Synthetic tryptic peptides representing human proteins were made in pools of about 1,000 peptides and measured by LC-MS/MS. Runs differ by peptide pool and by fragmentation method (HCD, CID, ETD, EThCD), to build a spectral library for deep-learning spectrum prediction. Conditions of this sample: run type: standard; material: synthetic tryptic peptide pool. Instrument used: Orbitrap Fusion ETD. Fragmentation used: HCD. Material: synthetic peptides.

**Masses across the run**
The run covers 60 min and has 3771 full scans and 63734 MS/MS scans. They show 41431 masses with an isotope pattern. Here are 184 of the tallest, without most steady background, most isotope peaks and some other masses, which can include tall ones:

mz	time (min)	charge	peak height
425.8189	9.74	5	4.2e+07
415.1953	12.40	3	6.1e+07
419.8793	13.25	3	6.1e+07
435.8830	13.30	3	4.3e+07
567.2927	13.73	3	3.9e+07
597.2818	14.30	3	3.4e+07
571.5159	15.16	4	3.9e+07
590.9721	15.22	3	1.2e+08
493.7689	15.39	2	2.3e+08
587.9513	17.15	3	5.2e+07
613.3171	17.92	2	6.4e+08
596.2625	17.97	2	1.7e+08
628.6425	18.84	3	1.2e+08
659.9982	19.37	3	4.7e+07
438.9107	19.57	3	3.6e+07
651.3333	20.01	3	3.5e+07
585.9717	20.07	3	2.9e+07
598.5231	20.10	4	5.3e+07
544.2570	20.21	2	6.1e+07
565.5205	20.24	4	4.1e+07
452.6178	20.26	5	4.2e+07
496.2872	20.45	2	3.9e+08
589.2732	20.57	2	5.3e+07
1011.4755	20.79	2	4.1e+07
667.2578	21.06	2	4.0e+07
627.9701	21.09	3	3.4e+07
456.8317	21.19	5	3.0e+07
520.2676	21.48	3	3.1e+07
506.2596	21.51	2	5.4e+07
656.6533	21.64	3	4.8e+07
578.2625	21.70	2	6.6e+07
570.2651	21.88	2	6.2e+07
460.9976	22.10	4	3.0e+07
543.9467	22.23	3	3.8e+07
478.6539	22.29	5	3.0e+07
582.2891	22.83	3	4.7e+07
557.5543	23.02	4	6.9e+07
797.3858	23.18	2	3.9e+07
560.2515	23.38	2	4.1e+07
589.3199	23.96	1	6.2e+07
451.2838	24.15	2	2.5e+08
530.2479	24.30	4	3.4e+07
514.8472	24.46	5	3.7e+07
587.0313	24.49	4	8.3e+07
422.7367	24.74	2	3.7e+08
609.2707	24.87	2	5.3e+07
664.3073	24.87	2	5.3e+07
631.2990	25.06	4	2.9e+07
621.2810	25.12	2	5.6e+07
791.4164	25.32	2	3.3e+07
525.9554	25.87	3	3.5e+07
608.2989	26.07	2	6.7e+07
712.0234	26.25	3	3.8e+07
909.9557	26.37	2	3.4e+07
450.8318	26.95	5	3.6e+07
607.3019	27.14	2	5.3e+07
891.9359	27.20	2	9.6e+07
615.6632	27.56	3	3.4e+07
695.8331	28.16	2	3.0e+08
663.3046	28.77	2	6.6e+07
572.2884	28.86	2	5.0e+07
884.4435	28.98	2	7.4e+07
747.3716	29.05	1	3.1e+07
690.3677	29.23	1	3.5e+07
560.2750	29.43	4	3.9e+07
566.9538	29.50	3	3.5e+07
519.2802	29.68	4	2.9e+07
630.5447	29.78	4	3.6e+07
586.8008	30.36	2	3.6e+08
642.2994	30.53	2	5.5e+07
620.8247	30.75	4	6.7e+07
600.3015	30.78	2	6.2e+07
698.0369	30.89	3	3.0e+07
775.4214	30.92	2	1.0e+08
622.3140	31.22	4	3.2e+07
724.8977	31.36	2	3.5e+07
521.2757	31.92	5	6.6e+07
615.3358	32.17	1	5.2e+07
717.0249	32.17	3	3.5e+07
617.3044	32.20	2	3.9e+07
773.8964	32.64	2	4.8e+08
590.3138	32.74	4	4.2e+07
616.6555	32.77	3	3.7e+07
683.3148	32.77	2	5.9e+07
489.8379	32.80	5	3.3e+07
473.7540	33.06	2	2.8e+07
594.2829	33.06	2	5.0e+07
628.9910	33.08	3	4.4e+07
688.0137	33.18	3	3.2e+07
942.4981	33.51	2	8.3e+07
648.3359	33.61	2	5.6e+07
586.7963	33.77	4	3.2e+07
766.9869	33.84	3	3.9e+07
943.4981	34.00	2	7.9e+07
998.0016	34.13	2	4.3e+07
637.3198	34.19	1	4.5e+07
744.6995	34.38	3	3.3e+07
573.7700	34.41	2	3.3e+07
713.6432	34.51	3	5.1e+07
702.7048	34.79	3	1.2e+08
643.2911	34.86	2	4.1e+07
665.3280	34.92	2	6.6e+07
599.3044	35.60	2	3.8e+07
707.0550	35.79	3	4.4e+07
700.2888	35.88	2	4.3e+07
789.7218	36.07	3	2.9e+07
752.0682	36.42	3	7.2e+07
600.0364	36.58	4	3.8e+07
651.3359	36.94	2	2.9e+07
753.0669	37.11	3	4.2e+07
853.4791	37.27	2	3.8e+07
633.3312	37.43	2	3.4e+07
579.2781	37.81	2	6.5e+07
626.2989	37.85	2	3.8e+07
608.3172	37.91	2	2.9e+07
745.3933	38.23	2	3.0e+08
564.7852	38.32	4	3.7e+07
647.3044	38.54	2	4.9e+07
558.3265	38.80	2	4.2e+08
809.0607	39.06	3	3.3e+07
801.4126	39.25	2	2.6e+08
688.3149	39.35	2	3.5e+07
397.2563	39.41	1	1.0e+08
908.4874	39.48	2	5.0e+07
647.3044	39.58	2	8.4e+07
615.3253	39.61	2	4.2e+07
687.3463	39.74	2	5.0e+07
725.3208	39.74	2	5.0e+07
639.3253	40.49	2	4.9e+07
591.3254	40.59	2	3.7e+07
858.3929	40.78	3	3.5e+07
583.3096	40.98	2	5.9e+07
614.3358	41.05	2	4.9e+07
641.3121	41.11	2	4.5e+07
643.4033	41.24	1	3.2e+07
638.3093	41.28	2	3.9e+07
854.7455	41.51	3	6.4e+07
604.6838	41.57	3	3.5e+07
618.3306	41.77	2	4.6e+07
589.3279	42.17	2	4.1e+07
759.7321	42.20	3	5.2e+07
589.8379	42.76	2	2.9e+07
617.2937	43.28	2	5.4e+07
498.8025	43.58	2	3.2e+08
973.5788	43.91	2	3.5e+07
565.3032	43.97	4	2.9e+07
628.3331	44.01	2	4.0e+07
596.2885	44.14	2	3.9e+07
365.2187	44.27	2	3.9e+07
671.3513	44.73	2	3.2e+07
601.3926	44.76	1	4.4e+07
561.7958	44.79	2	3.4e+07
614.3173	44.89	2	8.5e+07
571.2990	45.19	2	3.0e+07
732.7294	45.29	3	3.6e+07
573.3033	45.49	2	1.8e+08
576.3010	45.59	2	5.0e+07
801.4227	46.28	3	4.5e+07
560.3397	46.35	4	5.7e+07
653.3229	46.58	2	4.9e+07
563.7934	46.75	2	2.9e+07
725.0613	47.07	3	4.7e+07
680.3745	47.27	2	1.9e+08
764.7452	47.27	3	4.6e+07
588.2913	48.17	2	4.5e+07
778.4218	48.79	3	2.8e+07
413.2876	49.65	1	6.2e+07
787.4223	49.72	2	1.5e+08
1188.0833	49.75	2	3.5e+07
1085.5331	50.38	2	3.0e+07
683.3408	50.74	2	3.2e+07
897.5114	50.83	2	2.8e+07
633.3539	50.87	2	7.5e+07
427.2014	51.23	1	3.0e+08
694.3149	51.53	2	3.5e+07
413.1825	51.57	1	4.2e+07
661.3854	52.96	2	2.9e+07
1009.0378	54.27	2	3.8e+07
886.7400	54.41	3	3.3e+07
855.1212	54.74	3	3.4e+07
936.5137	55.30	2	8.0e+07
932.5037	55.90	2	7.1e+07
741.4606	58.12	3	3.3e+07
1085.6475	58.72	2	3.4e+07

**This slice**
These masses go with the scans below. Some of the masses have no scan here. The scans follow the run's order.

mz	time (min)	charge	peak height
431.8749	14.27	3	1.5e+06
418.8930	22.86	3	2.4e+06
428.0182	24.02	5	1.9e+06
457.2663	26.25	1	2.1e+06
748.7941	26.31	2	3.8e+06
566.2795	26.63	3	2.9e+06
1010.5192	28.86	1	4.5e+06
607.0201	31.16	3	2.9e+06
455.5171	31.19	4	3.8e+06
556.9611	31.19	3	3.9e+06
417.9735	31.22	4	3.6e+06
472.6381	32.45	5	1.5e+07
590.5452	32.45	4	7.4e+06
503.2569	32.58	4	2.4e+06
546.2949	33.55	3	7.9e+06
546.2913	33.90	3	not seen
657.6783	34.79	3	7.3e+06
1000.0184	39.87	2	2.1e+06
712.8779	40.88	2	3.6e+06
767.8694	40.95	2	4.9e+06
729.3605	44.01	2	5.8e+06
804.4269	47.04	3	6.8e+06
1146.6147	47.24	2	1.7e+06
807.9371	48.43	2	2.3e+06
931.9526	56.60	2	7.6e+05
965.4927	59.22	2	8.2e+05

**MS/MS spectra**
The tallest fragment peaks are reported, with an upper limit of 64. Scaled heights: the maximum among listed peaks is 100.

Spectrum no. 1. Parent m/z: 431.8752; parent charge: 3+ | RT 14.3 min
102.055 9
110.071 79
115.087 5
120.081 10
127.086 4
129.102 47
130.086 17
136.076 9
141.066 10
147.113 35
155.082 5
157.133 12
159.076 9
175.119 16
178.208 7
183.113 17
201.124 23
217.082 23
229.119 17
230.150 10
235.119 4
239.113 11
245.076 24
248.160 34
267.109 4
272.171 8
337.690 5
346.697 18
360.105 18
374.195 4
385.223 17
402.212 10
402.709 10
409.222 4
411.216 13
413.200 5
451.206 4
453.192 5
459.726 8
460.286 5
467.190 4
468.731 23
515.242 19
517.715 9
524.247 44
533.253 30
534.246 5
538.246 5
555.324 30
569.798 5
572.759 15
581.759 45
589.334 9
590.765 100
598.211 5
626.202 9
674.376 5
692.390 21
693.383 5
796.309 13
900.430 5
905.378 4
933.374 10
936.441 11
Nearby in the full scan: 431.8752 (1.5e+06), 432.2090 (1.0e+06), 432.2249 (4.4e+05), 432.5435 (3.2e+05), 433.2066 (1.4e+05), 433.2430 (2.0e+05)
Possible sequences: {"LDEDEHGLHTK": 0.99}
What each peak is: [(590.765, "y10²⁺"), (110.071, "imm H"), (129.102, "y1-H2O"), (581.759, "y10-H2O²⁺"), (524.247, "y9-H2O²⁺"), (147.113, "y1"), (248.160, "y2"), (555.324, "y5"), (533.253, "y9²⁺"), (245.076, "DE internal"), (217.082, "DE-CO internal"), (201.124, "a2"), (468.731, "y8²⁺"), (692.390, "y6"), (346.697, "y6²⁺"), (360.105, "DED internal"), (130.086, "y1-NH3"), (385.223, "y3"), (229.119, "b2"), (411.216, "y7²⁺"), (796.309, "b7"), (936.441, "y8"), (239.113, "HT internal"), (230.150, "y2-H2O"), (402.709, "y7-NH3²⁺"), (402.212, "y7-H2O²⁺"), (102.055, "imm E"), (459.726, "y8-H2O²⁺"), (337.690, "y6-H2O²⁺"), (674.376, "y6-H2O"), (693.383, "y6 isotope"), (409.222, "GLHT internal"), (267.109, "EH internal")]

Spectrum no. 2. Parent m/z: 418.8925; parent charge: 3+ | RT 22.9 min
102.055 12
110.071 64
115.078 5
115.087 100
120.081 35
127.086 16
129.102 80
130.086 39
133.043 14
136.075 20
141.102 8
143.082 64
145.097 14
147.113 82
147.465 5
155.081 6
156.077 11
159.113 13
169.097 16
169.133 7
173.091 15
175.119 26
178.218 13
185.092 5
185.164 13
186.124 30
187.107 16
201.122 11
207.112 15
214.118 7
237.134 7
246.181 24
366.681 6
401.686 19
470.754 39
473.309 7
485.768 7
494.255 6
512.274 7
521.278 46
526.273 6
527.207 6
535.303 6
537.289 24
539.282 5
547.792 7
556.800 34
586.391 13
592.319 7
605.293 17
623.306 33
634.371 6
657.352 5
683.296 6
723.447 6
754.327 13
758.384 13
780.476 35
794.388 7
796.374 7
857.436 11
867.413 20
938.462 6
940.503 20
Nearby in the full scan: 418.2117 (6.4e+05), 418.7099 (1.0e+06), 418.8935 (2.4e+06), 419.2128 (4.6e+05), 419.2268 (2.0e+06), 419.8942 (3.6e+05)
Possible sequences: {"AAATC(cam)GHINLVK": 0.99}
What each peak is: [(115.087, "a2"), (147.113, "y1"), (129.102, "y1-H2O"), (143.082, "b2"), (110.071, "imm H"), (521.278, "y9²⁺"), (470.754, "y8²⁺"), (130.086, "y1-NH3"), (780.476, "y7"), (556.800, "y10²⁺"), (186.124, "a3"), (246.181, "y2"), (940.503, "y8"), (173.091, "AT internal"), (133.043, "imm C(cam)"), (145.097, "AT-CO internal"), (586.391, "y5"), (592.319, "y11²⁺"), (512.274, "y9-H2O²⁺"), (214.118, "b3"), (547.792, "y10-H2O²⁺"), (473.309, "y4"), (155.081, "AT-H2O internal"), (723.447, "y6"), (115.078, "y2-NH3²⁺")]

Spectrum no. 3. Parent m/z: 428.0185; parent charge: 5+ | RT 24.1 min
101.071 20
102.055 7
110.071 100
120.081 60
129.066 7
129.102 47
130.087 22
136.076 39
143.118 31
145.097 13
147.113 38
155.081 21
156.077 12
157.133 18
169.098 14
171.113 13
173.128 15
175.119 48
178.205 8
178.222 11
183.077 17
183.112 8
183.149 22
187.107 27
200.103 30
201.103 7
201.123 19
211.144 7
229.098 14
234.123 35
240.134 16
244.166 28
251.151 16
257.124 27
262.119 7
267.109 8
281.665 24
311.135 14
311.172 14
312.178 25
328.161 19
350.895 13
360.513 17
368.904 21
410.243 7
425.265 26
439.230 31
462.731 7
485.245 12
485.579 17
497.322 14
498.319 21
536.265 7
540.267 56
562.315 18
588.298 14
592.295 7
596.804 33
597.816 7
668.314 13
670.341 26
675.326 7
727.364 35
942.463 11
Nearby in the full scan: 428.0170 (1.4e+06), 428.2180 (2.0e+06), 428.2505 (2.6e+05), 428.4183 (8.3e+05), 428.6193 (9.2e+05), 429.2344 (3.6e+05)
Possible sequences: {"AQGAANGINFLHENHHIHR": 0.99}
What each peak is: [(110.071, "imm H"), (120.081, "imm F"), (540.267, "y8²⁺"), (175.119, "y1"), (234.123, "NF-CO internal"), (727.364, "y11²⁺"), (596.804, "y9²⁺"), (143.118, "GI-CO internal"), (200.103, "b2"), (257.124, "b3"), (425.265, "y3"), (670.341, "y10²⁺"), (312.178, "y2"), (281.665, "y4²⁺"), (101.071, "imm Q"), (328.161, "b4"), (562.315, "y4"), (485.579, "y11³⁺ isotope"), (183.077, "b2-NH3"), (360.513, "y8³⁺"), (251.151, "LH internal"), (588.298, "y9-NH3²⁺"), (311.135, "b4-NH3"), (171.113, "GI internal"), (485.245, "y11³⁺"), (942.463, "y7"), (267.109, "HE internal"), (262.119, "NF internal"), (462.731, "y7-H2O²⁺"), (129.066, "GA internal"), (102.055, "imm E"), (201.103, "b2 isotope")]

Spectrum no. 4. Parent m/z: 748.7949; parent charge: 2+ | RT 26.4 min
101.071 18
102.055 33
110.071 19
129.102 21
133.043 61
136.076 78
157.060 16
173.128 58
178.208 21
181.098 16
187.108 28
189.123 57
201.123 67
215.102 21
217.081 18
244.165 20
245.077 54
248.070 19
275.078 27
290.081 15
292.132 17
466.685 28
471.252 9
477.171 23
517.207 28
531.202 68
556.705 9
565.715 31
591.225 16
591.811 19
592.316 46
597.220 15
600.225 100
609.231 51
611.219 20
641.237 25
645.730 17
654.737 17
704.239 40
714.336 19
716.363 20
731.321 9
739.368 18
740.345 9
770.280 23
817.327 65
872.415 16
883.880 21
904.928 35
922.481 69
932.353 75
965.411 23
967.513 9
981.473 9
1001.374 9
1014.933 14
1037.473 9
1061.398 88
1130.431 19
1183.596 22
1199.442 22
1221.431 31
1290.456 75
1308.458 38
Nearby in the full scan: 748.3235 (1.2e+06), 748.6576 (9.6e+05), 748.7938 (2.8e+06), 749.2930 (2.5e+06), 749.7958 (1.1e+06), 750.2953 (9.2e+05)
Possible sequences: {"YQC(cam)HDIDEC(cam)SLG": 0.99}
What each peak is: [(1061.398, "b8"), (136.076, "imm Y"), (932.353, "b7"), (1290.456, "b10-H2O"), (531.202, "b8²⁺"), (817.327, "b6"), (133.043, "imm C(cam)"), (189.123, "y2"), (704.239, "b5"), (1308.458, "b10"), (102.055, "imm E"), (1221.431, "b9"), (466.685, "b7²⁺"), (611.219, "b9²⁺"), (110.071, "imm H"), (101.071, "imm Q"), (292.132, "b2"), (645.730, "b10-H2O²⁺"), (654.737, "b10²⁺")]

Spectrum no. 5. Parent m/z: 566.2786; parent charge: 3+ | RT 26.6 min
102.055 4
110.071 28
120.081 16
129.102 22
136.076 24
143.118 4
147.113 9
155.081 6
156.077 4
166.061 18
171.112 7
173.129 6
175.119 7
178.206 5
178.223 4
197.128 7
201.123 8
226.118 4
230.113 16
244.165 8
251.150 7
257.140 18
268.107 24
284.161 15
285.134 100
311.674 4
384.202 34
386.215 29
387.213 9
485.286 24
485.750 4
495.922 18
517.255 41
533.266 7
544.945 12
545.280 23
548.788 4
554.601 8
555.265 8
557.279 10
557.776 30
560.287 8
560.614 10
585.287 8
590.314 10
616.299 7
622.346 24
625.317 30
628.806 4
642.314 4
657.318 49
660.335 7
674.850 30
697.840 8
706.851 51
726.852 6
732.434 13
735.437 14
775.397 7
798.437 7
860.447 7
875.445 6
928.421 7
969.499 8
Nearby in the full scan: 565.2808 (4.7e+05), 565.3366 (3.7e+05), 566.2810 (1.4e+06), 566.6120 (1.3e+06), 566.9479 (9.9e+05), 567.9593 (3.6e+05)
Possible sequences: {"FHVGSAESM(ox)LHVRPGG": 0.99}
What each peak is: [(285.134, "b2"), (706.851, "y14²⁺"), (657.318, "y13²⁺"), (517.255, "y15³⁺"), (384.202, "b3"), (674.850, "y14-CH4SO²⁺"), (625.317, "y13-CH4SO²⁺"), (386.215, "y4"), (110.071, "imm H"), (622.346, "y6"), (485.286, "y5"), (545.280, "precursor-CH4SO³⁺ isotope"), (257.140, "a2"), (230.113, "y3"), (120.081, "imm F"), (735.437, "y7"), (544.945, "precursor-CH4SO³⁺"), (560.614, "precursor-NH3³⁺"), (387.213, "y4 isotope"), (560.287, "precursor-H2O³⁺"), (585.287, "y11²⁺"), (697.840, "y14-H2O²⁺"), (969.499, "y9"), (775.397, "y15²⁺"), (251.150, "LH internal"), (155.081, "PG internal"), (102.055, "imm E"), (628.806, "y12²⁺"), (311.674, "y6²⁺")]

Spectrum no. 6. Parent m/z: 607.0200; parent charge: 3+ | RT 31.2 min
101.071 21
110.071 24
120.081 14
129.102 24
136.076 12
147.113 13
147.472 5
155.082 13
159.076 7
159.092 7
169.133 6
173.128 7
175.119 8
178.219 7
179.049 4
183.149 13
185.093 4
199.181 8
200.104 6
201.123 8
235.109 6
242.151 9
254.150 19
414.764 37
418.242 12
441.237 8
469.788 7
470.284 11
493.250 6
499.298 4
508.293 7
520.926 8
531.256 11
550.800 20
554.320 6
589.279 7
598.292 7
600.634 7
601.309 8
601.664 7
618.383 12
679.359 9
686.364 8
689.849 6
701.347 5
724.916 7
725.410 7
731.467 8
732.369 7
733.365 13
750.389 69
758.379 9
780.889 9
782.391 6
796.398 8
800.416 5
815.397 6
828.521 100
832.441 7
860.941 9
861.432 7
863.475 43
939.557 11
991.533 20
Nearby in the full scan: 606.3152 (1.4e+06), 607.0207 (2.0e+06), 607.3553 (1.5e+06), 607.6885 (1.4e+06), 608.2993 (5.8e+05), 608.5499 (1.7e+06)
Possible sequences: {"ASLVHGGGALQPIETLKK": 0.99}
What each peak is: [(828.521, "y7"), (750.389, "b9"), (863.475, "b10"), (414.764, "y7²⁺"), (129.102, "y1-H2O"), (110.071, "imm H"), (101.071, "imm Q"), (991.533, "b11"), (254.150, "b3-H2O"), (147.113, "y1"), (618.383, "y5"), (470.284, "y8-NH3²⁺"), (939.557, "y8-NH3"), (679.359, "b8"), (242.151, "LQ internal"), (441.237, "PIET internal"), (731.467, "y6"), (201.123, "SL internal"), (725.410, "y14²⁺ isotope"), (724.916, "y14²⁺"), (159.076, "b2"), (508.293, "b5"), (469.788, "y8-H2O²⁺"), (173.128, "SL-CO internal"), (554.320, "PIETL internal")]

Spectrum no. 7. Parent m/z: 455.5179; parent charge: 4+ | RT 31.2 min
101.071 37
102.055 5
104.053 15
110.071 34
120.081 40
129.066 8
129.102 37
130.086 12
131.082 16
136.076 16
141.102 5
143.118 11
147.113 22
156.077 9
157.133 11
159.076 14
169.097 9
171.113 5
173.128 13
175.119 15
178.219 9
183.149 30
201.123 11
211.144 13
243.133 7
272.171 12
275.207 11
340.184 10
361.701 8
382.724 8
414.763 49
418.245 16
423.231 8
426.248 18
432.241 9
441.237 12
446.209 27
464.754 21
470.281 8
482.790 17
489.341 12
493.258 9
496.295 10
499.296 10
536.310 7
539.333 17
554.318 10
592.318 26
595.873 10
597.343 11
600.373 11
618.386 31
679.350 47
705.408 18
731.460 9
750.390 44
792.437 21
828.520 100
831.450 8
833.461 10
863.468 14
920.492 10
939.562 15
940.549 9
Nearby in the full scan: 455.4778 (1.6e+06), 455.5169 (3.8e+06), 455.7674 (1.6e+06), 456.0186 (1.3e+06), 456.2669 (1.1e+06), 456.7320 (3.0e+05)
The same neutral mass as scan 6, in a different charge state and at about the same time. Shared peaks include that scan's b8, b9, b10, y1, y5, y6, y7 and y7²⁺.
Possible sequences: {"ASLVHGGGALQPIETLKK": 0.99}
What each peak is: [(828.520, "y7"), (414.763, "y7²⁺"), (679.350, "b8"), (750.390, "b9"), (129.102, "y1-H2O"), (101.071, "imm Q"), (110.071, "imm H"), (618.386, "y5"), (183.149, "PI-CO internal"), (147.113, "y1"), (131.082, "a2"), (939.562, "y8-NH3"), (863.468, "b10"), (159.076, "b2"), (211.144, "PI internal"), (173.128, "SL-CO internal"), (489.341, "y4"), (130.086, "y1-NH3"), (441.237, "PIET internal"), (275.207, "y2"), (600.373, "y5-H2O"), (201.123, "SL internal"), (554.318, "PIETL internal"), (340.184, "b8²⁺"), (731.460, "y6"), (432.241, "b10²⁺"), (423.231, "b10-H2O²⁺"), (129.066, "GA internal"), (470.281, "y8-NH3²⁺"), (243.133, "IE internal"), (102.055, "imm E")]

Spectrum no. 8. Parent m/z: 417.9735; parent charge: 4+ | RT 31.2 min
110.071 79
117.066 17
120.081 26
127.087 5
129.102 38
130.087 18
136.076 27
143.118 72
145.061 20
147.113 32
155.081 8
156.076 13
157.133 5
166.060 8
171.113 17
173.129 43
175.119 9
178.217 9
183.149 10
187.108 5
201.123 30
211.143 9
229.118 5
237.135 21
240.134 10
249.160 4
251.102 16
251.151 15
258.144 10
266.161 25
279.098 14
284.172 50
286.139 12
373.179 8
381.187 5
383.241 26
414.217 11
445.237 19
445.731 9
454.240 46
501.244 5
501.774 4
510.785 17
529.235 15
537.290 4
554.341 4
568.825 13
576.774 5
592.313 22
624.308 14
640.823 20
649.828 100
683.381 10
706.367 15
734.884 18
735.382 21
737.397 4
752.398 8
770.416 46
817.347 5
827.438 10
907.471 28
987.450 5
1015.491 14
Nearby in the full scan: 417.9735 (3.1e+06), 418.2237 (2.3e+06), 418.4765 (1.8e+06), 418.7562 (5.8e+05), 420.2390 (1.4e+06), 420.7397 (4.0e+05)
Possible sequences: {"LSGLDYLHSNSVVHK": 0.99}
What each peak is: [(649.828, "y11²⁺"), (110.071, "imm H"), (143.118, "GL-CO internal"), (284.172, "y2"), (770.416, "y7"), (454.240, "y8²⁺"), (173.129, "a2"), (129.102, "y1-H2O"), (147.113, "y1"), (201.123, "b2"), (907.471, "y8"), (136.076, "imm Y"), (383.241, "y3"), (266.161, "y2-H2O"), (592.313, "y10²⁺"), (237.135, "VH internal"), (735.382, "y13²⁺ isotope"), (640.823, "y11-H2O²⁺"), (145.061, "SG internal"), (445.237, "y8-H2O²⁺"), (734.884, "y13²⁺"), (130.087, "y1-NH3"), (117.066, "SG-CO internal"), (171.113, "GL internal"), (510.785, "y9²⁺"), (251.102, "DY-CO internal"), (529.235, "DYLH internal"), (251.151, "LH internal"), (706.367, "y12²⁺"), (279.098, "DY internal"), (286.139, "GLD internal"), (414.217, "YLH internal"), (683.381, "y6"), (240.134, "b3-H2O"), (258.144, "b3"), (445.731, "y8-NH3²⁺"), (752.398, "y7-H2O"), (187.108, "SV internal"), (229.118, "LD internal"), (501.244, "YLHS internal"), (501.774, "y9-H2O²⁺")]

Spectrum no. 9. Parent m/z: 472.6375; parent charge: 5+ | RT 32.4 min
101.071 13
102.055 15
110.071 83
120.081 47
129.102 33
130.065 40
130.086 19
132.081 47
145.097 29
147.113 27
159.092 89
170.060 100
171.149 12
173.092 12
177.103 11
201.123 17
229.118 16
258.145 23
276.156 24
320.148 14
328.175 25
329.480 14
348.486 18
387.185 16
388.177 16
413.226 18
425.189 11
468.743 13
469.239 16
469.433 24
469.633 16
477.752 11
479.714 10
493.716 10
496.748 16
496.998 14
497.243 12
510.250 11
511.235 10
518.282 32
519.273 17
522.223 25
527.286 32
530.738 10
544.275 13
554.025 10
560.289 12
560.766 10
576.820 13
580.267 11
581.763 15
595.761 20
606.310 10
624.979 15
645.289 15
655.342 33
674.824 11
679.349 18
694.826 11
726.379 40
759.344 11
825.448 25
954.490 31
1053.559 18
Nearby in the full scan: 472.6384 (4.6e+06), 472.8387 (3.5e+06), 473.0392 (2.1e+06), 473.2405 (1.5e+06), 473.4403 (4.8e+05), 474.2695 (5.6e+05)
Possible sequences: {"WTAQGHANHGFVVEVAHLEEK": 0.99}
What each peak is: [(159.092, "imm W"), (110.071, "imm H"), (120.081, "imm F"), (130.065, "y2-NH3²⁺"), (726.379, "y6"), (129.102, "y1-H2O"), (655.342, "y5"), (527.286, "y9²⁺"), (518.282, "y4"), (954.490, "y8"), (145.097, "TA-CO internal"), (147.113, "y1"), (328.175, "y5²⁺"), (825.448, "y7"), (522.223, "b10-NH3²⁺"), (276.156, "y2"), (258.145, "y2-H2O"), (595.761, "b11-NH3²⁺"), (130.086, "y1-NH3"), (413.226, "y7²⁺"), (1053.559, "y9"), (201.123, "VE-CO internal"), (387.185, "y3-H2O"), (229.118, "VE internal"), (388.177, "y3-NH3"), (624.979, "y17³⁺"), (102.055, "imm E"), (645.289, "b12-NH3²⁺"), (468.743, "y8-H2O²⁺"), (101.071, "imm Q"), (576.820, "y10²⁺"), (173.092, "TA internal"), (560.289, "y15³⁺"), (694.826, "b13-NH3²⁺"), (425.189, "b8-NH3²⁺"), (759.344, "b14-NH3²⁺"), (477.752, "y8²⁺"), (493.716, "b9-NH3²⁺"), (530.738, "b10²⁺")]

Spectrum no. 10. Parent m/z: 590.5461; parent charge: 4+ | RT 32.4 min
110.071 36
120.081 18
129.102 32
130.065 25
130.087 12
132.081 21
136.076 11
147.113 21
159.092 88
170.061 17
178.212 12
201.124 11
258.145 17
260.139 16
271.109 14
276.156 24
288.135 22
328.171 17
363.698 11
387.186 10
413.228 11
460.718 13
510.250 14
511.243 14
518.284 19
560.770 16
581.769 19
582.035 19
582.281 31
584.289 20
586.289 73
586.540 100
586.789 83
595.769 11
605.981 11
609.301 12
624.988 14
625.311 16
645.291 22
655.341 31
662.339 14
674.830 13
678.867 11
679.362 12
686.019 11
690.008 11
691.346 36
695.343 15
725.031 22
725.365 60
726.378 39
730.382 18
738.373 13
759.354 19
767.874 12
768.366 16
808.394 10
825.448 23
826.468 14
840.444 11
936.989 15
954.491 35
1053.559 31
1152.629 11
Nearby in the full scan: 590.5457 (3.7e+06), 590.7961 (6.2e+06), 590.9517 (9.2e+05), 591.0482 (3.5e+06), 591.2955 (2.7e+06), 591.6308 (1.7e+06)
The same neutral mass as scan 9, in a different charge state and at about the same time. Recurring here: scan 9's y5, y5²⁺, y6, y7, y7²⁺, y8, y9 and y17³⁺.
Possible sequences: {"WTAQGHANHGFVVEVAHLEEK": 0.99}
What each peak is: [(586.540, "precursor-NH3⁴⁺ isotope"), (159.092, "imm W"), (586.789, "precursor-NH3⁴⁺ 2nd isotope"), (586.289, "precursor-NH3⁴⁺"), (726.378, "y6"), (691.346, "y19³⁺"), (110.071, "imm H"), (954.491, "y8"), (129.102, "y1-H2O"), (1053.559, "y9"), (655.341, "y5"), (130.065, "y2-NH3²⁺"), (276.156, "y2"), (825.448, "y7"), (288.135, "b2"), (645.291, "b12-NH3²⁺"), (725.031, "y20³⁺"), (147.113, "y1"), (518.284, "y4"), (759.354, "b14-NH3²⁺"), (120.081, "imm F"), (328.171, "y5²⁺"), (258.145, "y2-H2O"), (768.366, "b14²⁺ isotope"), (260.139, "a2"), (695.343, "b19³⁺"), (624.988, "y17³⁺"), (679.362, "y12²⁺ isotope"), (767.874, "b14²⁺"), (130.087, "y1-NH3"), (605.981, "y16³⁺"), (1152.629, "y10"), (413.228, "y7²⁺"), (595.769, "b11-NH3²⁺"), (678.867, "y12²⁺"), (363.698, "y6²⁺"), (387.186, "y3-H2O")]

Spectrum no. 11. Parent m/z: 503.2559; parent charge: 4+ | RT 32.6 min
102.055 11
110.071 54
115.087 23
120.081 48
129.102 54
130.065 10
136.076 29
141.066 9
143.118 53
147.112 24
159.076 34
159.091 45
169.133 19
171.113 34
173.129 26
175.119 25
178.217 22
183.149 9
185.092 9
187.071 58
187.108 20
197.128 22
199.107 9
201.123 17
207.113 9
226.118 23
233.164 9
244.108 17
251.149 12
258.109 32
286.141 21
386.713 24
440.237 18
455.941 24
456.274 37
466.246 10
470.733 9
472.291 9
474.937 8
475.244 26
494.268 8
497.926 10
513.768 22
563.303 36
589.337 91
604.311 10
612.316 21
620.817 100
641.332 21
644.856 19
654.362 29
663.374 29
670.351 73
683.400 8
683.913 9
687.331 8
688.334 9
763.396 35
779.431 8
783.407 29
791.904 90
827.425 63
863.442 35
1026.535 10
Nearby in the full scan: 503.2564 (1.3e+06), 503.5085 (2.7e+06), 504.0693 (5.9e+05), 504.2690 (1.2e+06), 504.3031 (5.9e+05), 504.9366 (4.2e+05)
Possible sequences: {"VADAAGWVDVDKETLQHR": 0.99}
What each peak is: [(620.817, "y10²⁺"), (791.904, "y13²⁺"), (670.351, "y11²⁺"), (827.425, "y14²⁺"), (187.071, "AD internal"), (110.071, "imm H"), (143.118, "a2"), (159.091, "imm W"), (563.303, "y9²⁺"), (763.396, "y12²⁺"), (159.076, "AD-CO internal"), (171.113, "b2"), (258.109, "ADA internal"), (783.407, "y6"), (654.362, "y5"), (175.119, "y1"), (513.768, "y8²⁺"), (612.316, "y10-NH3²⁺"), (286.141, "b3"), (440.237, "y3"), (244.108, "GW internal"), (102.055, "imm E"), (1026.535, "y8")]

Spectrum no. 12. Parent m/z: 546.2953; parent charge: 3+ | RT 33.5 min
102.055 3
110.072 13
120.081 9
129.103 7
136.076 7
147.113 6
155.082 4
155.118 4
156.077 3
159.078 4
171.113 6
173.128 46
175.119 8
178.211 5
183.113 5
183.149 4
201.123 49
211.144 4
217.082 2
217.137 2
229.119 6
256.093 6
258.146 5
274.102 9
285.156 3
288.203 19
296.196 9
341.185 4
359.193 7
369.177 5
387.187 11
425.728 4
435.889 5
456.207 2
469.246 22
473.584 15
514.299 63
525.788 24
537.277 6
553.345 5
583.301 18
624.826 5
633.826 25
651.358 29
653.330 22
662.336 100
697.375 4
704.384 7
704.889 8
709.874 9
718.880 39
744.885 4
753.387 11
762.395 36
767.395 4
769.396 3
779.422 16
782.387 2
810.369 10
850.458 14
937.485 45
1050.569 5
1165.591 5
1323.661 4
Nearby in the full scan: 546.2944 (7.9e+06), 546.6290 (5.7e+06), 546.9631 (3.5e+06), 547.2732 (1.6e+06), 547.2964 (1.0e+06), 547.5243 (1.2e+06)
Possible sequences: {"LSIGTDISAQHPELR": 0.99}
What each peak is: [(662.336, "y12²⁺"), (514.299, "y4"), (201.123, "b2"), (173.128, "a2"), (937.485, "y8"), (718.880, "y13²⁺"), (762.395, "y14²⁺"), (651.358, "y5"), (633.826, "y11²⁺"), (525.788, "y9²⁺"), (653.330, "y12-H2O²⁺"), (469.246, "y8²⁺"), (288.203, "y2"), (583.301, "y10²⁺"), (779.422, "y6"), (850.458, "y7"), (110.072, "imm H"), (753.387, "y14-H2O²⁺"), (387.187, "IGTD internal"), (709.874, "y13-H2O²⁺"), (296.196, "b3-H2O"), (274.102, "GTD internal"), (175.119, "y1"), (359.193, "SIGT internal"), (256.093, "GTD-H2O internal"), (171.113, "IG internal"), (229.119, "DI internal"), (258.146, "SIG internal"), (1050.569, "y9"), (1165.591, "y10"), (624.826, "y11-H2O²⁺"), (183.113, "b2-H2O"), (1323.661, "y12"), (425.728, "y7²⁺"), (159.078, "GT internal"), (102.055, "imm E"), (217.082, "TD internal")]

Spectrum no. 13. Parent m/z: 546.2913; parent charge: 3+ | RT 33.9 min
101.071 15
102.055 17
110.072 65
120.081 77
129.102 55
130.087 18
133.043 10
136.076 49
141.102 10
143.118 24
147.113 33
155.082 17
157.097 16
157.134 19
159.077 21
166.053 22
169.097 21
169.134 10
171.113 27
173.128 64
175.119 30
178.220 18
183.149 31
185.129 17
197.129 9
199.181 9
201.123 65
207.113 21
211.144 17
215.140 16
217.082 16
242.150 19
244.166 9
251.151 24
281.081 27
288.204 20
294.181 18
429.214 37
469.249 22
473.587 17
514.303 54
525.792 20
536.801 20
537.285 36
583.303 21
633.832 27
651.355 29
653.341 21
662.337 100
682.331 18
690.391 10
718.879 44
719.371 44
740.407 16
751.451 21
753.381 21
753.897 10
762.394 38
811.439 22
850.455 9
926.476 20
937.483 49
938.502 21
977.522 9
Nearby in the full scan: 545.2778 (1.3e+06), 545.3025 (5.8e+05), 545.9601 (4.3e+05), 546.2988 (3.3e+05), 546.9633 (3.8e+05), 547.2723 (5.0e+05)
The same precursor as scan 12 and at about the same time. Recurring here: scan 12's y8, y8²⁺, y9²⁺, y10²⁺, y11²⁺, y12²⁺, y13²⁺ and y14²⁺.
Possible sequences: {"LSIGTDISAQHPELR": 0.90}
What each peak is: [(662.337, "y12²⁺"), (201.123, "b2"), (110.072, "imm H"), (173.128, "a2"), (514.303, "y4"), (937.483, "y8"), (718.879, "y13²⁺"), (719.371, "y13²⁺ isotope"), (762.394, "y14²⁺"), (175.119, "y1"), (651.355, "y5"), (633.832, "y11²⁺"), (171.113, "IG internal"), (143.118, "IG-CO internal"), (469.249, "y8²⁺"), (753.381, "y14-H2O²⁺"), (159.077, "GT internal"), (653.341, "y12-H2O²⁺"), (938.502, "y8 isotope"), (583.303, "y10²⁺"), (288.204, "y2"), (525.792, "y9²⁺"), (102.055, "imm E"), (217.082, "TD internal"), (101.071, "imm Q"), (850.455, "y7")]

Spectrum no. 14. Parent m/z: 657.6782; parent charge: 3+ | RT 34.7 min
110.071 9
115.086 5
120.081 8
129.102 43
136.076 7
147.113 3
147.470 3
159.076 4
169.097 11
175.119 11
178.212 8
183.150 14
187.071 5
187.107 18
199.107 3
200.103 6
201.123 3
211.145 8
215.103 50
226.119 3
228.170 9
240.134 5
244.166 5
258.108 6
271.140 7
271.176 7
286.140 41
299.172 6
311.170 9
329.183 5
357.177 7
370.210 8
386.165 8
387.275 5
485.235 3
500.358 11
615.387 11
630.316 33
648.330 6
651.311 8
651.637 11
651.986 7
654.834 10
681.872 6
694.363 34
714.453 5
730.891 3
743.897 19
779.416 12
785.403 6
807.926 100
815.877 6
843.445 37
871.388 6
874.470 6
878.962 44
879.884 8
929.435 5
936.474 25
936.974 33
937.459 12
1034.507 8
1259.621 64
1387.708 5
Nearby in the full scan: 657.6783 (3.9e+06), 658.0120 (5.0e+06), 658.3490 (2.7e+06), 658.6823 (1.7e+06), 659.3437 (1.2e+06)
Possible sequences: {"VDAAGAVKPQC(cam)C(cam)VDIVIR": 0.99}
What each peak is: [(807.926, "y14²⁺"), (1259.621, "y10"), (215.103, "b2"), (878.962, "y16²⁺"), (286.140, "b3"), (843.445, "y15²⁺"), (694.363, "y11²⁺"), (936.974, "y17²⁺ isotope"), (630.316, "y10²⁺"), (936.474, "y17²⁺"), (743.897, "y12²⁺"), (187.107, "a2"), (779.416, "y13²⁺"), (500.358, "y4"), (615.387, "y5"), (175.119, "y1"), (228.170, "VK internal"), (1034.507, "y8"), (271.176, "y2-NH3"), (357.177, "b4"), (271.140, "AAGA internal"), (200.103, "AAG internal"), (299.172, "AGAV internal"), (258.108, "DAA internal"), (329.183, "a4"), (187.071, "DA internal"), (1387.708, "y11"), (714.453, "y6"), (387.275, "y3"), (159.076, "DA-CO internal"), (226.119, "PQ internal"), (485.235, "b6")]

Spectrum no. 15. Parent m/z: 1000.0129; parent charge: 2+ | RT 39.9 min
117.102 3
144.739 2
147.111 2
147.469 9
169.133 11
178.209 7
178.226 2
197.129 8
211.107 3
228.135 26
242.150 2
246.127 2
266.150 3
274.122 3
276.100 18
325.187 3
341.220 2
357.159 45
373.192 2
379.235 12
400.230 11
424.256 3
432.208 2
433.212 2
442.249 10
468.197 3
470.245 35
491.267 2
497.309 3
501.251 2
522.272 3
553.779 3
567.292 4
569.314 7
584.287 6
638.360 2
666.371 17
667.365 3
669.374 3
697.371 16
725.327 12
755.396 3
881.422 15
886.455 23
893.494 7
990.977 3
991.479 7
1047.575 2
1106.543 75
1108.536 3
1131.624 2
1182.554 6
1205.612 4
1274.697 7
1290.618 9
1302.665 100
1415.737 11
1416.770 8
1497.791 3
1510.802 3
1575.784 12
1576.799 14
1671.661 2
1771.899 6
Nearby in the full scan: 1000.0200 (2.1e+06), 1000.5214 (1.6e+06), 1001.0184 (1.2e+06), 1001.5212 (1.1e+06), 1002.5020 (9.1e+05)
Possible sequences: {"VQPVC(cam)LPVPGARPPPGTPC(cam)": 0.99}
What each peak is: [(1302.665, "y13"), (1106.543, "y11"), (357.159, "PVC(cam) internal"), (470.245, "PVC(cam)L internal"), (228.135, "b2"), (886.455, "y17²⁺"), (276.100, "y2"), (666.371, "PVC(cam)LPV internal"), (697.371, "b6"), (881.422, "y8"), (1576.799, "y15 isotope"), (725.327, "y7"), (1575.784, "y15"), (1415.737, "y14"), (169.133, "PV-CO internal"), (197.129, "PV internal"), (893.494, "b8"), (1274.697, "b12"), (584.287, "b5"), (1771.899, "y17"), (567.292, "PVC(cam)LP internal"), (1205.612, "y12"), (553.779, "y11²⁺"), (211.107, "b2-NH3"), (325.187, "b3"), (424.256, "b4"), (667.365, "PVC(cam)LPV internal isotope"), (669.374, "a6"), (274.122, "C(cam)L internal"), (1047.575, "b10"), (246.127, "C(cam)L-CO internal"), (373.192, "VC(cam)L internal")]

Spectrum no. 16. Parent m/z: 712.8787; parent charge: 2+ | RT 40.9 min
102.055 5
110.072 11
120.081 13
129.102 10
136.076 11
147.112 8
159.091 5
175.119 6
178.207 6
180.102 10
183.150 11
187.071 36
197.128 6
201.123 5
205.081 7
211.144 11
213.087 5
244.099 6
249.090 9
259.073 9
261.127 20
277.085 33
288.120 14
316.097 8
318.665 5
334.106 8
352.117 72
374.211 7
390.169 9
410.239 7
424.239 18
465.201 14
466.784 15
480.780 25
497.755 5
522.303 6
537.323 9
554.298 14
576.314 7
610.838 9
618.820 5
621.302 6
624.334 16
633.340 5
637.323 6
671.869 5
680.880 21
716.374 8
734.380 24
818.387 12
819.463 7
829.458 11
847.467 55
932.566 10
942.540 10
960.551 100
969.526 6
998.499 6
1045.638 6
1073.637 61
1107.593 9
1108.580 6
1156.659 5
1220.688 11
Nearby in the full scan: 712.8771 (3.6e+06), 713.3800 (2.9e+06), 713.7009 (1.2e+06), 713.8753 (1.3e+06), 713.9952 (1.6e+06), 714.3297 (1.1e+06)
Possible sequences: {"IPLDHGTLLIM(ox)EG": 0.99}
What each peak is: [(960.551, "b9"), (352.117, "y3"), (1073.637, "b10"), (847.467, "b8"), (187.071, "y2-H2O"), (277.085, "M(ox)E internal"), (480.780, "b9²⁺"), (734.380, "b7"), (680.880, "precursor-CH4SO²⁺"), (261.127, "IM(ox) internal"), (424.239, "b8²⁺"), (465.201, "y4"), (288.120, "y3-CH4SO"), (110.072, "imm H"), (183.150, "a2"), (211.144, "b2"), (829.458, "b8-H2O"), (932.566, "a9"), (942.540, "b9-H2O"), (259.073, "M(ox)E-H2O internal"), (537.323, "b10²⁺"), (390.169, "IM(ox)E internal"), (249.090, "M(ox)E-CO internal"), (610.838, "b11²⁺"), (334.106, "y3-H2O"), (716.374, "b7-H2O"), (374.211, "LIM(ox) internal"), (205.081, "y2"), (576.314, "b5"), (819.463, "a8"), (1045.638, "a10"), (621.302, "PLDHGT internal"), (102.055, "imm E"), (633.340, "b6"), (1156.659, "b11-CH4SO")]

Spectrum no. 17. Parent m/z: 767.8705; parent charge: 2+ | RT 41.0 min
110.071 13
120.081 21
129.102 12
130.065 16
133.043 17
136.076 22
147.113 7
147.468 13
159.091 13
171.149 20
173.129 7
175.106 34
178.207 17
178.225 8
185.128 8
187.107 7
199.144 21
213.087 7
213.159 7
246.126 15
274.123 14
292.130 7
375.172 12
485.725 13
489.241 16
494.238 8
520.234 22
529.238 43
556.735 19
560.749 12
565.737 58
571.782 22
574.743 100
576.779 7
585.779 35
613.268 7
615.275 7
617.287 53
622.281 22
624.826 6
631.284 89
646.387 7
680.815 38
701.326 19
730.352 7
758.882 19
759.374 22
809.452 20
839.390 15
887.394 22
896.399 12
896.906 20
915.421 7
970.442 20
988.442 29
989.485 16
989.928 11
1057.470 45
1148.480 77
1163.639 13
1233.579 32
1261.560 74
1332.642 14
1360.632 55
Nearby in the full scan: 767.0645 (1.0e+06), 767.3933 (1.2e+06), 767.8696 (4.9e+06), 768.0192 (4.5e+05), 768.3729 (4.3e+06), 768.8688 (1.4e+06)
Possible sequences: {"SSTGRPDWTC(cam)IVVG": 0.95}
What each peak is: [(574.743, "b10²⁺"), (631.284, "b11²⁺"), (1148.480, "b10"), (1261.560, "b11"), (565.737, "b10-H2O²⁺"), (1360.632, "b12"), (680.815, "b12²⁺"), (175.106, "y2"), (1233.579, "a11"), (988.442, "b9"), (622.281, "b11-H2O²⁺"), (887.394, "b8"), (199.144, "VV internal"), (171.149, "VV-CO internal"), (970.442, "b9-H2O"), (701.326, "b7"), (133.043, "imm C(cam)"), (489.241, "b5"), (246.126, "C(cam)I-CO internal"), (1332.642, "a12"), (274.123, "C(cam)I internal"), (485.725, "b9-H2O²⁺"), (159.091, "imm W"), (375.172, "TC(cam)I internal"), (213.087, "PD internal"), (213.159, "IV internal"), (730.352, "b13²⁺")]

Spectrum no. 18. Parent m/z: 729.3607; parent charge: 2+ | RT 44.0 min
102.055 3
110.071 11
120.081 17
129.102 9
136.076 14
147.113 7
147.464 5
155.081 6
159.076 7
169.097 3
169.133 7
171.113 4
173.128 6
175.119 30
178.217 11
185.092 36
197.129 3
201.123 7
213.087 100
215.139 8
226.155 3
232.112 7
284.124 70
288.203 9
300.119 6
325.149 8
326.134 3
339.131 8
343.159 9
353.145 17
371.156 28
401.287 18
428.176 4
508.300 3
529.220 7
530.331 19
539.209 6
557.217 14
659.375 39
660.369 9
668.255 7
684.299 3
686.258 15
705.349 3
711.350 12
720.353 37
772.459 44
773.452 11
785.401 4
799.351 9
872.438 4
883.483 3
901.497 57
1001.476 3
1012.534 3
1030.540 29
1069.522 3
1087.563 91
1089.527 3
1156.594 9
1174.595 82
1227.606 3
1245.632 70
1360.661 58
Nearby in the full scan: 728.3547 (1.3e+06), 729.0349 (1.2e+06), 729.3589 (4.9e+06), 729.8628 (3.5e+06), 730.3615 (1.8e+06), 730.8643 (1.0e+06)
Possible sequences: {"PDASGEEIEELLR": 0.99}
What each peak is: [(213.087, "b2"), (1087.563, "y9"), (1174.595, "y10"), (1245.632, "y11"), (284.124, "b3"), (1360.661, "y12"), (901.497, "y7"), (772.459, "y6"), (659.375, "y5"), (720.353, "precursor-H2O²⁺"), (185.092, "a2"), (175.119, "y1"), (1030.540, "y8"), (371.156, "b4"), (530.331, "y4"), (401.287, "y3"), (353.145, "b4-H2O"), (686.258, "b7"), (557.217, "b6"), (773.452, "y6 isotope"), (799.351, "b8"), (1156.594, "y10-H2O"), (660.369, "y5 isotope"), (288.203, "y2"), (343.159, "a4"), (668.255, "b7-H2O"), (159.076, "AS internal"), (529.220, "a6"), (539.209, "b6-H2O"), (428.176, "b5"), (1012.534, "y8-H2O"), (102.055, "imm E"), (883.483, "y7-H2O")]

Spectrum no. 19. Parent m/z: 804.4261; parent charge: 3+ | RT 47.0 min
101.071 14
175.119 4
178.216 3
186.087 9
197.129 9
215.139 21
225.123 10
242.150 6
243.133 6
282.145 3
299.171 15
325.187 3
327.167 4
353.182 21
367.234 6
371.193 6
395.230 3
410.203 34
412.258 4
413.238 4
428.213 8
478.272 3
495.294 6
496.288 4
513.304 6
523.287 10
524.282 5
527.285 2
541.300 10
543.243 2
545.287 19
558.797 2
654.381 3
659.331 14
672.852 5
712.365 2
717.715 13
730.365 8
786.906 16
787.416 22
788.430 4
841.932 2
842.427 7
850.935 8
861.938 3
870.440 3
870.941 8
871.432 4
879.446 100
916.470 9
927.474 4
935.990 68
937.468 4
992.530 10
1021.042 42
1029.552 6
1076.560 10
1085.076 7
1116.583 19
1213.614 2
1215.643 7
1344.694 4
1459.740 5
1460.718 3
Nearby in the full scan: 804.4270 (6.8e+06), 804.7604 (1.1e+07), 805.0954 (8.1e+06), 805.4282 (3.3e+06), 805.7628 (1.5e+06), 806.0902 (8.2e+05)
Possible sequences: {"ELQGLIGQLDEVSLEKNPC(cam)IR": 0.99}
What each peak is: [(879.446, "y15²⁺"), (935.990, "y16²⁺"), (1021.042, "y18²⁺"), (410.203, "b4-H2O"), (787.416, "y13²⁺ isotope"), (215.139, "a2"), (353.182, "b3-H2O"), (545.287, "y4"), (1116.583, "y9"), (786.906, "y13²⁺"), (299.171, "LQG internal"), (659.331, "y5"), (101.071, "imm Q"), (523.287, "b5-H2O"), (992.530, "y17²⁺"), (541.300, "b5"), (1076.560, "y19-NH3²⁺"), (225.123, "b2-H2O"), (916.470, "y7"), (186.087, "QG internal"), (850.935, "y14²⁺"), (730.365, "y12²⁺"), (428.213, "b4"), (870.941, "y15-NH3²⁺"), (1085.076, "y19²⁺"), (1215.643, "y10"), (842.427, "y14-NH3²⁺"), (513.304, "a5"), (243.133, "b2"), (1029.552, "y8"), (242.150, "LQ internal"), (371.193, "b3"), (524.282, "b5-H2O isotope"), (672.852, "y11²⁺"), (927.474, "y16-NH3²⁺"), (175.119, "y1"), (1344.694, "y11"), (412.258, "LQGL internal"), (871.432, "y15-NH3²⁺ isotope"), (654.381, "b6"), (870.440, "y15-H2O²⁺"), (558.797, "y9²⁺"), (841.932, "y14-H2O²⁺")]

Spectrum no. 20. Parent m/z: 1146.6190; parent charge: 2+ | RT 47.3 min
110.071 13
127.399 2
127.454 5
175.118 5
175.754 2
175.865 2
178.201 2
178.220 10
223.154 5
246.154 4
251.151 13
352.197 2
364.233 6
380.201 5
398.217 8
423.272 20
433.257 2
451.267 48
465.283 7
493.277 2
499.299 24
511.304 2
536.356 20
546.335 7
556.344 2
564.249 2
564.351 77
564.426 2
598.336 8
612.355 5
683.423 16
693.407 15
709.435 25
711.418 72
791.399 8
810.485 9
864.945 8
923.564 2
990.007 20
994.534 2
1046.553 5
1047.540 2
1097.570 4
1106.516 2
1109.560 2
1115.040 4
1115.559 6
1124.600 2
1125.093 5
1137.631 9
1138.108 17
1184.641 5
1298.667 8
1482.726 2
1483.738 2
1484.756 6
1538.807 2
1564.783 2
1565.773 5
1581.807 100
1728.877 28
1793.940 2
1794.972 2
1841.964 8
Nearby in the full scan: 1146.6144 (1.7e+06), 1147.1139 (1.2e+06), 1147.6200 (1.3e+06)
Possible sequences: {"VTLHLFPGENC(cam)TLTPLPGVAR": 0.99}
What each peak is: [(1581.807, "y15"), (564.351, "b5"), (711.418, "b6"), (451.267, "b4"), (1728.877, "y16"), (709.435, "y7"), (499.299, "y5"), (423.272, "a4"), (536.356, "a5"), (990.007, "y18²⁺"), (1138.108, "precursor-NH3²⁺"), (683.423, "a6"), (693.407, "b6-H2O"), (251.151, "LH internal"), (110.071, "imm H"), (810.485, "y8"), (864.945, "y16²⁺"), (1298.667, "y12"), (398.217, "HLF internal"), (1841.964, "y17"), (791.399, "y15²⁺"), (546.335, "b5-H2O"), (465.283, "TLHL internal"), (364.233, "LHL internal"), (1484.756, "y14"), (175.118, "y1"), (1046.553, "y19²⁺"), (223.154, "LH-CO internal"), (1565.773, "b14-H2O"), (1184.641, "y11"), (246.154, "y2"), (511.304, "LHLF internal"), (433.257, "b4-H2O"), (352.197, "TLH internal"), (1793.940, "b16"), (1564.783, "y15-NH3"), (1483.738, "b13 isotope"), (994.534, "b9"), (923.564, "y9"), (1794.972, "b16 isotope"), (1482.726, "b13")]

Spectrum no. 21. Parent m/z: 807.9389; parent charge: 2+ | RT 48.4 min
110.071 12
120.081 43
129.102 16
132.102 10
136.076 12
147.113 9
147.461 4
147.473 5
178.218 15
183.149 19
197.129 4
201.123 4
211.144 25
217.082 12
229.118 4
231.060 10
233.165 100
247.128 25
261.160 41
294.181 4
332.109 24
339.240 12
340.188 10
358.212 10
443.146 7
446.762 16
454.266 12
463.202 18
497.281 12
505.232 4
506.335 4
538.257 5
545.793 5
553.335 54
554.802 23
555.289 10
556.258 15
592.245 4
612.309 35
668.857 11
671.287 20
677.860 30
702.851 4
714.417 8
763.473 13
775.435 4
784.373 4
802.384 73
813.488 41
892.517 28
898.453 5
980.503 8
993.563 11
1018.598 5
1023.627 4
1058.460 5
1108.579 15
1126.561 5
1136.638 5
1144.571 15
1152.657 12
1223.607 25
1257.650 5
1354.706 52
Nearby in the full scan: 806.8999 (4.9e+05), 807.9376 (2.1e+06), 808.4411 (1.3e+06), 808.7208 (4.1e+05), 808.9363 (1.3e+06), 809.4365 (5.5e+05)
Possible sequences: {"IFPIKDVPLETDDL": 0.99}
What each peak is: [(233.165, "a2"), (802.384, "y7"), (553.335, "PIKDV internal"), (1354.706, "y12"), (120.081, "imm F"), (261.160, "b2"), (813.488, "b7"), (677.860, "y12²⁺"), (892.517, "b8-H2O"), (211.144, "PI internal"), (247.128, "y2"), (332.109, "TDD internal"), (671.287, "PLETDD internal"), (183.149, "PI-CO internal"), (463.202, "y4"), (446.762, "b8-H2O²⁺"), (1144.571, "y10"), (556.258, "PLETD internal"), (1152.657, "b10"), (217.082, "TD internal"), (454.266, "PIKD internal"), (339.240, "PIK internal"), (668.857, "y12-H2O²⁺"), (340.188, "PLE internal"), (231.060, "DD internal"), (132.102, "y1"), (358.212, "b3"), (714.417, "b6"), (1126.561, "y10-H2O"), (1257.650, "y11"), (1023.627, "b9"), (229.118, "y2-H2O"), (784.373, "y7-H2O"), (197.129, "VP internal"), (592.245, "y5")]

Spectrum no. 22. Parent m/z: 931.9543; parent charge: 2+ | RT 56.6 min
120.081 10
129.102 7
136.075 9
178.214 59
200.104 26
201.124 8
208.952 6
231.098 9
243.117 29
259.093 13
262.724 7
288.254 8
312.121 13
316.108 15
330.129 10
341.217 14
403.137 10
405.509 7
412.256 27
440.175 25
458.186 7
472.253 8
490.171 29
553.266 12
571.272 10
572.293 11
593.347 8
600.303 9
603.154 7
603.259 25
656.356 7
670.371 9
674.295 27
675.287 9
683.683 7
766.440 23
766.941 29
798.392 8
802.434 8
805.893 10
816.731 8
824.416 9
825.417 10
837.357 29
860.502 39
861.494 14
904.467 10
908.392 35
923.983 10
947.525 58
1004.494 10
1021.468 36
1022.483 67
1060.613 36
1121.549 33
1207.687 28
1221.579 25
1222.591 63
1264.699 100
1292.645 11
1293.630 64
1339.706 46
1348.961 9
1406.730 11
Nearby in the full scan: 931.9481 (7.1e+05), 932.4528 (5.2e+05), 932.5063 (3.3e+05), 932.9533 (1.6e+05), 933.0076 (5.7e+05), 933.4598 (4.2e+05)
Possible sequences: {"EEAQLATVLAYALSSHC(cam)": 0.99}
What each peak is: [(1021.468, "y9"), (908.392, "y8"), (837.357, "y7"), (490.171, "y4"), (674.295, "y6"), (1221.579, "y11"), (440.175, "b4-H2O"), (603.259, "y5"), (316.108, "y2"), (312.121, "b3-H2O"), (259.093, "b2"), (553.266, "b5-H2O"), (1292.645, "y12"), (571.272, "b5"), (330.129, "b3"), (403.137, "y3"), (825.417, "b8-NH3"), (231.098, "a2"), (675.287, "y6 isotope"), (824.416, "b8-H2O"), (136.075, "imm Y"), (458.186, "b4")]

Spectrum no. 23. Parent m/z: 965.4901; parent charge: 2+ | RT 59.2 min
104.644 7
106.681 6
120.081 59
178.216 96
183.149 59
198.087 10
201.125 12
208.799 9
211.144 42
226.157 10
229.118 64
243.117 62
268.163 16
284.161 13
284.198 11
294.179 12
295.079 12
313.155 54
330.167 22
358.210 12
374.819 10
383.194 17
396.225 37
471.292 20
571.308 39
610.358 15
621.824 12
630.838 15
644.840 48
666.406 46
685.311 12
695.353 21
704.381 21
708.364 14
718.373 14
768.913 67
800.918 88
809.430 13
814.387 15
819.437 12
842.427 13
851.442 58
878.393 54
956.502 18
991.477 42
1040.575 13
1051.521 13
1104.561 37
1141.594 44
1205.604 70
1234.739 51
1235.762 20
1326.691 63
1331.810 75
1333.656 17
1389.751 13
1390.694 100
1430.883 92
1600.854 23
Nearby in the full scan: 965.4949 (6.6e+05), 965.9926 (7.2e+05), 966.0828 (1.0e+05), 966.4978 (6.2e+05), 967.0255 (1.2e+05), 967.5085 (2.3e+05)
Possible sequences: {"LDTPLGQTLIRM(ox)DFFF": 0.99}
What each peak is: [(1390.694, "y11"), (800.918, "y13²⁺"), (1205.604, "y9"), (768.913, "y13-CH4SO²⁺"), (229.118, "b2"), (1326.691, "y11-CH4SO"), (120.081, "imm F"), (851.442, "y14²⁺"), (878.393, "y6"), (313.155, "y2"), (991.477, "y7"), (396.225, "PLGQ internal"), (1104.561, "y8"), (1600.854, "y13"), (330.167, "b3"), (956.502, "precursor-H2O²⁺"), (1333.656, "y10"), (268.163, "PLG internal"), (814.387, "y6-CH4SO"), (610.358, "PLGQTL internal"), (708.364, "b7-NH3"), (842.427, "y14-H2O²⁺"), (1040.575, "y8-CH4SO"), (809.430, "b14²⁺"), (819.437, "y14-CH4SO²⁺"), (201.125, "a2")]

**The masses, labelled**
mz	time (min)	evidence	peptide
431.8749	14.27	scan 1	LDEDEHGLHTK
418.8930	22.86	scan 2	AAATC(cam)GHINLVK
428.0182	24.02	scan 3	AQGAANGINFLHENHHIHR
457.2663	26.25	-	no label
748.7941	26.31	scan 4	YQC(cam)HDIDEC(cam)SLG
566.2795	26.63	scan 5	FHVGSAESM(ox)LHVRPGG
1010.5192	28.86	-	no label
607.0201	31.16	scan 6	ASLVHGGGALQPIETLKK
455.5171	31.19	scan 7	ASLVHGGGALQPIETLKK
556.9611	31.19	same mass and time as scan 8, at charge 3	LSGLDYLHSNSVVHK
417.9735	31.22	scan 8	LSGLDYLHSNSVVHK
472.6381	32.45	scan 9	WTAQGHANHGFVVEVAHLEEK
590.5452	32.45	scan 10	WTAQGHANHGFVVEVAHLEEK
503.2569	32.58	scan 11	VADAAGWVDVDKETLQHR
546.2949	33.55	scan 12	LSIGTDISAQHPELR
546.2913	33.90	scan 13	LSIGTDISAQHPELR
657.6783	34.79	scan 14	VDAAGAVKPQC(cam)C(cam)VDIVIR
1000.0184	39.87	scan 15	VQPVC(cam)LPVPGARPPPGTPC(cam)
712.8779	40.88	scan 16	IPLDHGTLLIM(ox)EG
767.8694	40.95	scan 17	SSTGRPDWTC(cam)IVVG
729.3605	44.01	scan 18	PDASGEEIEELLR
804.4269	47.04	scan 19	ELQGLIGQLDEVSLEKNPC(cam)IR
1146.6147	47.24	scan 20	VTLHLFPGENC(cam)TLTPLPGVAR
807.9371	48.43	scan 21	IFPIKDVPLETDDL
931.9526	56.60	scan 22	EEAQLATVLAYALSSHC(cam)
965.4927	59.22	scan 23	LDTPLGQTLIRM(ox)DFFF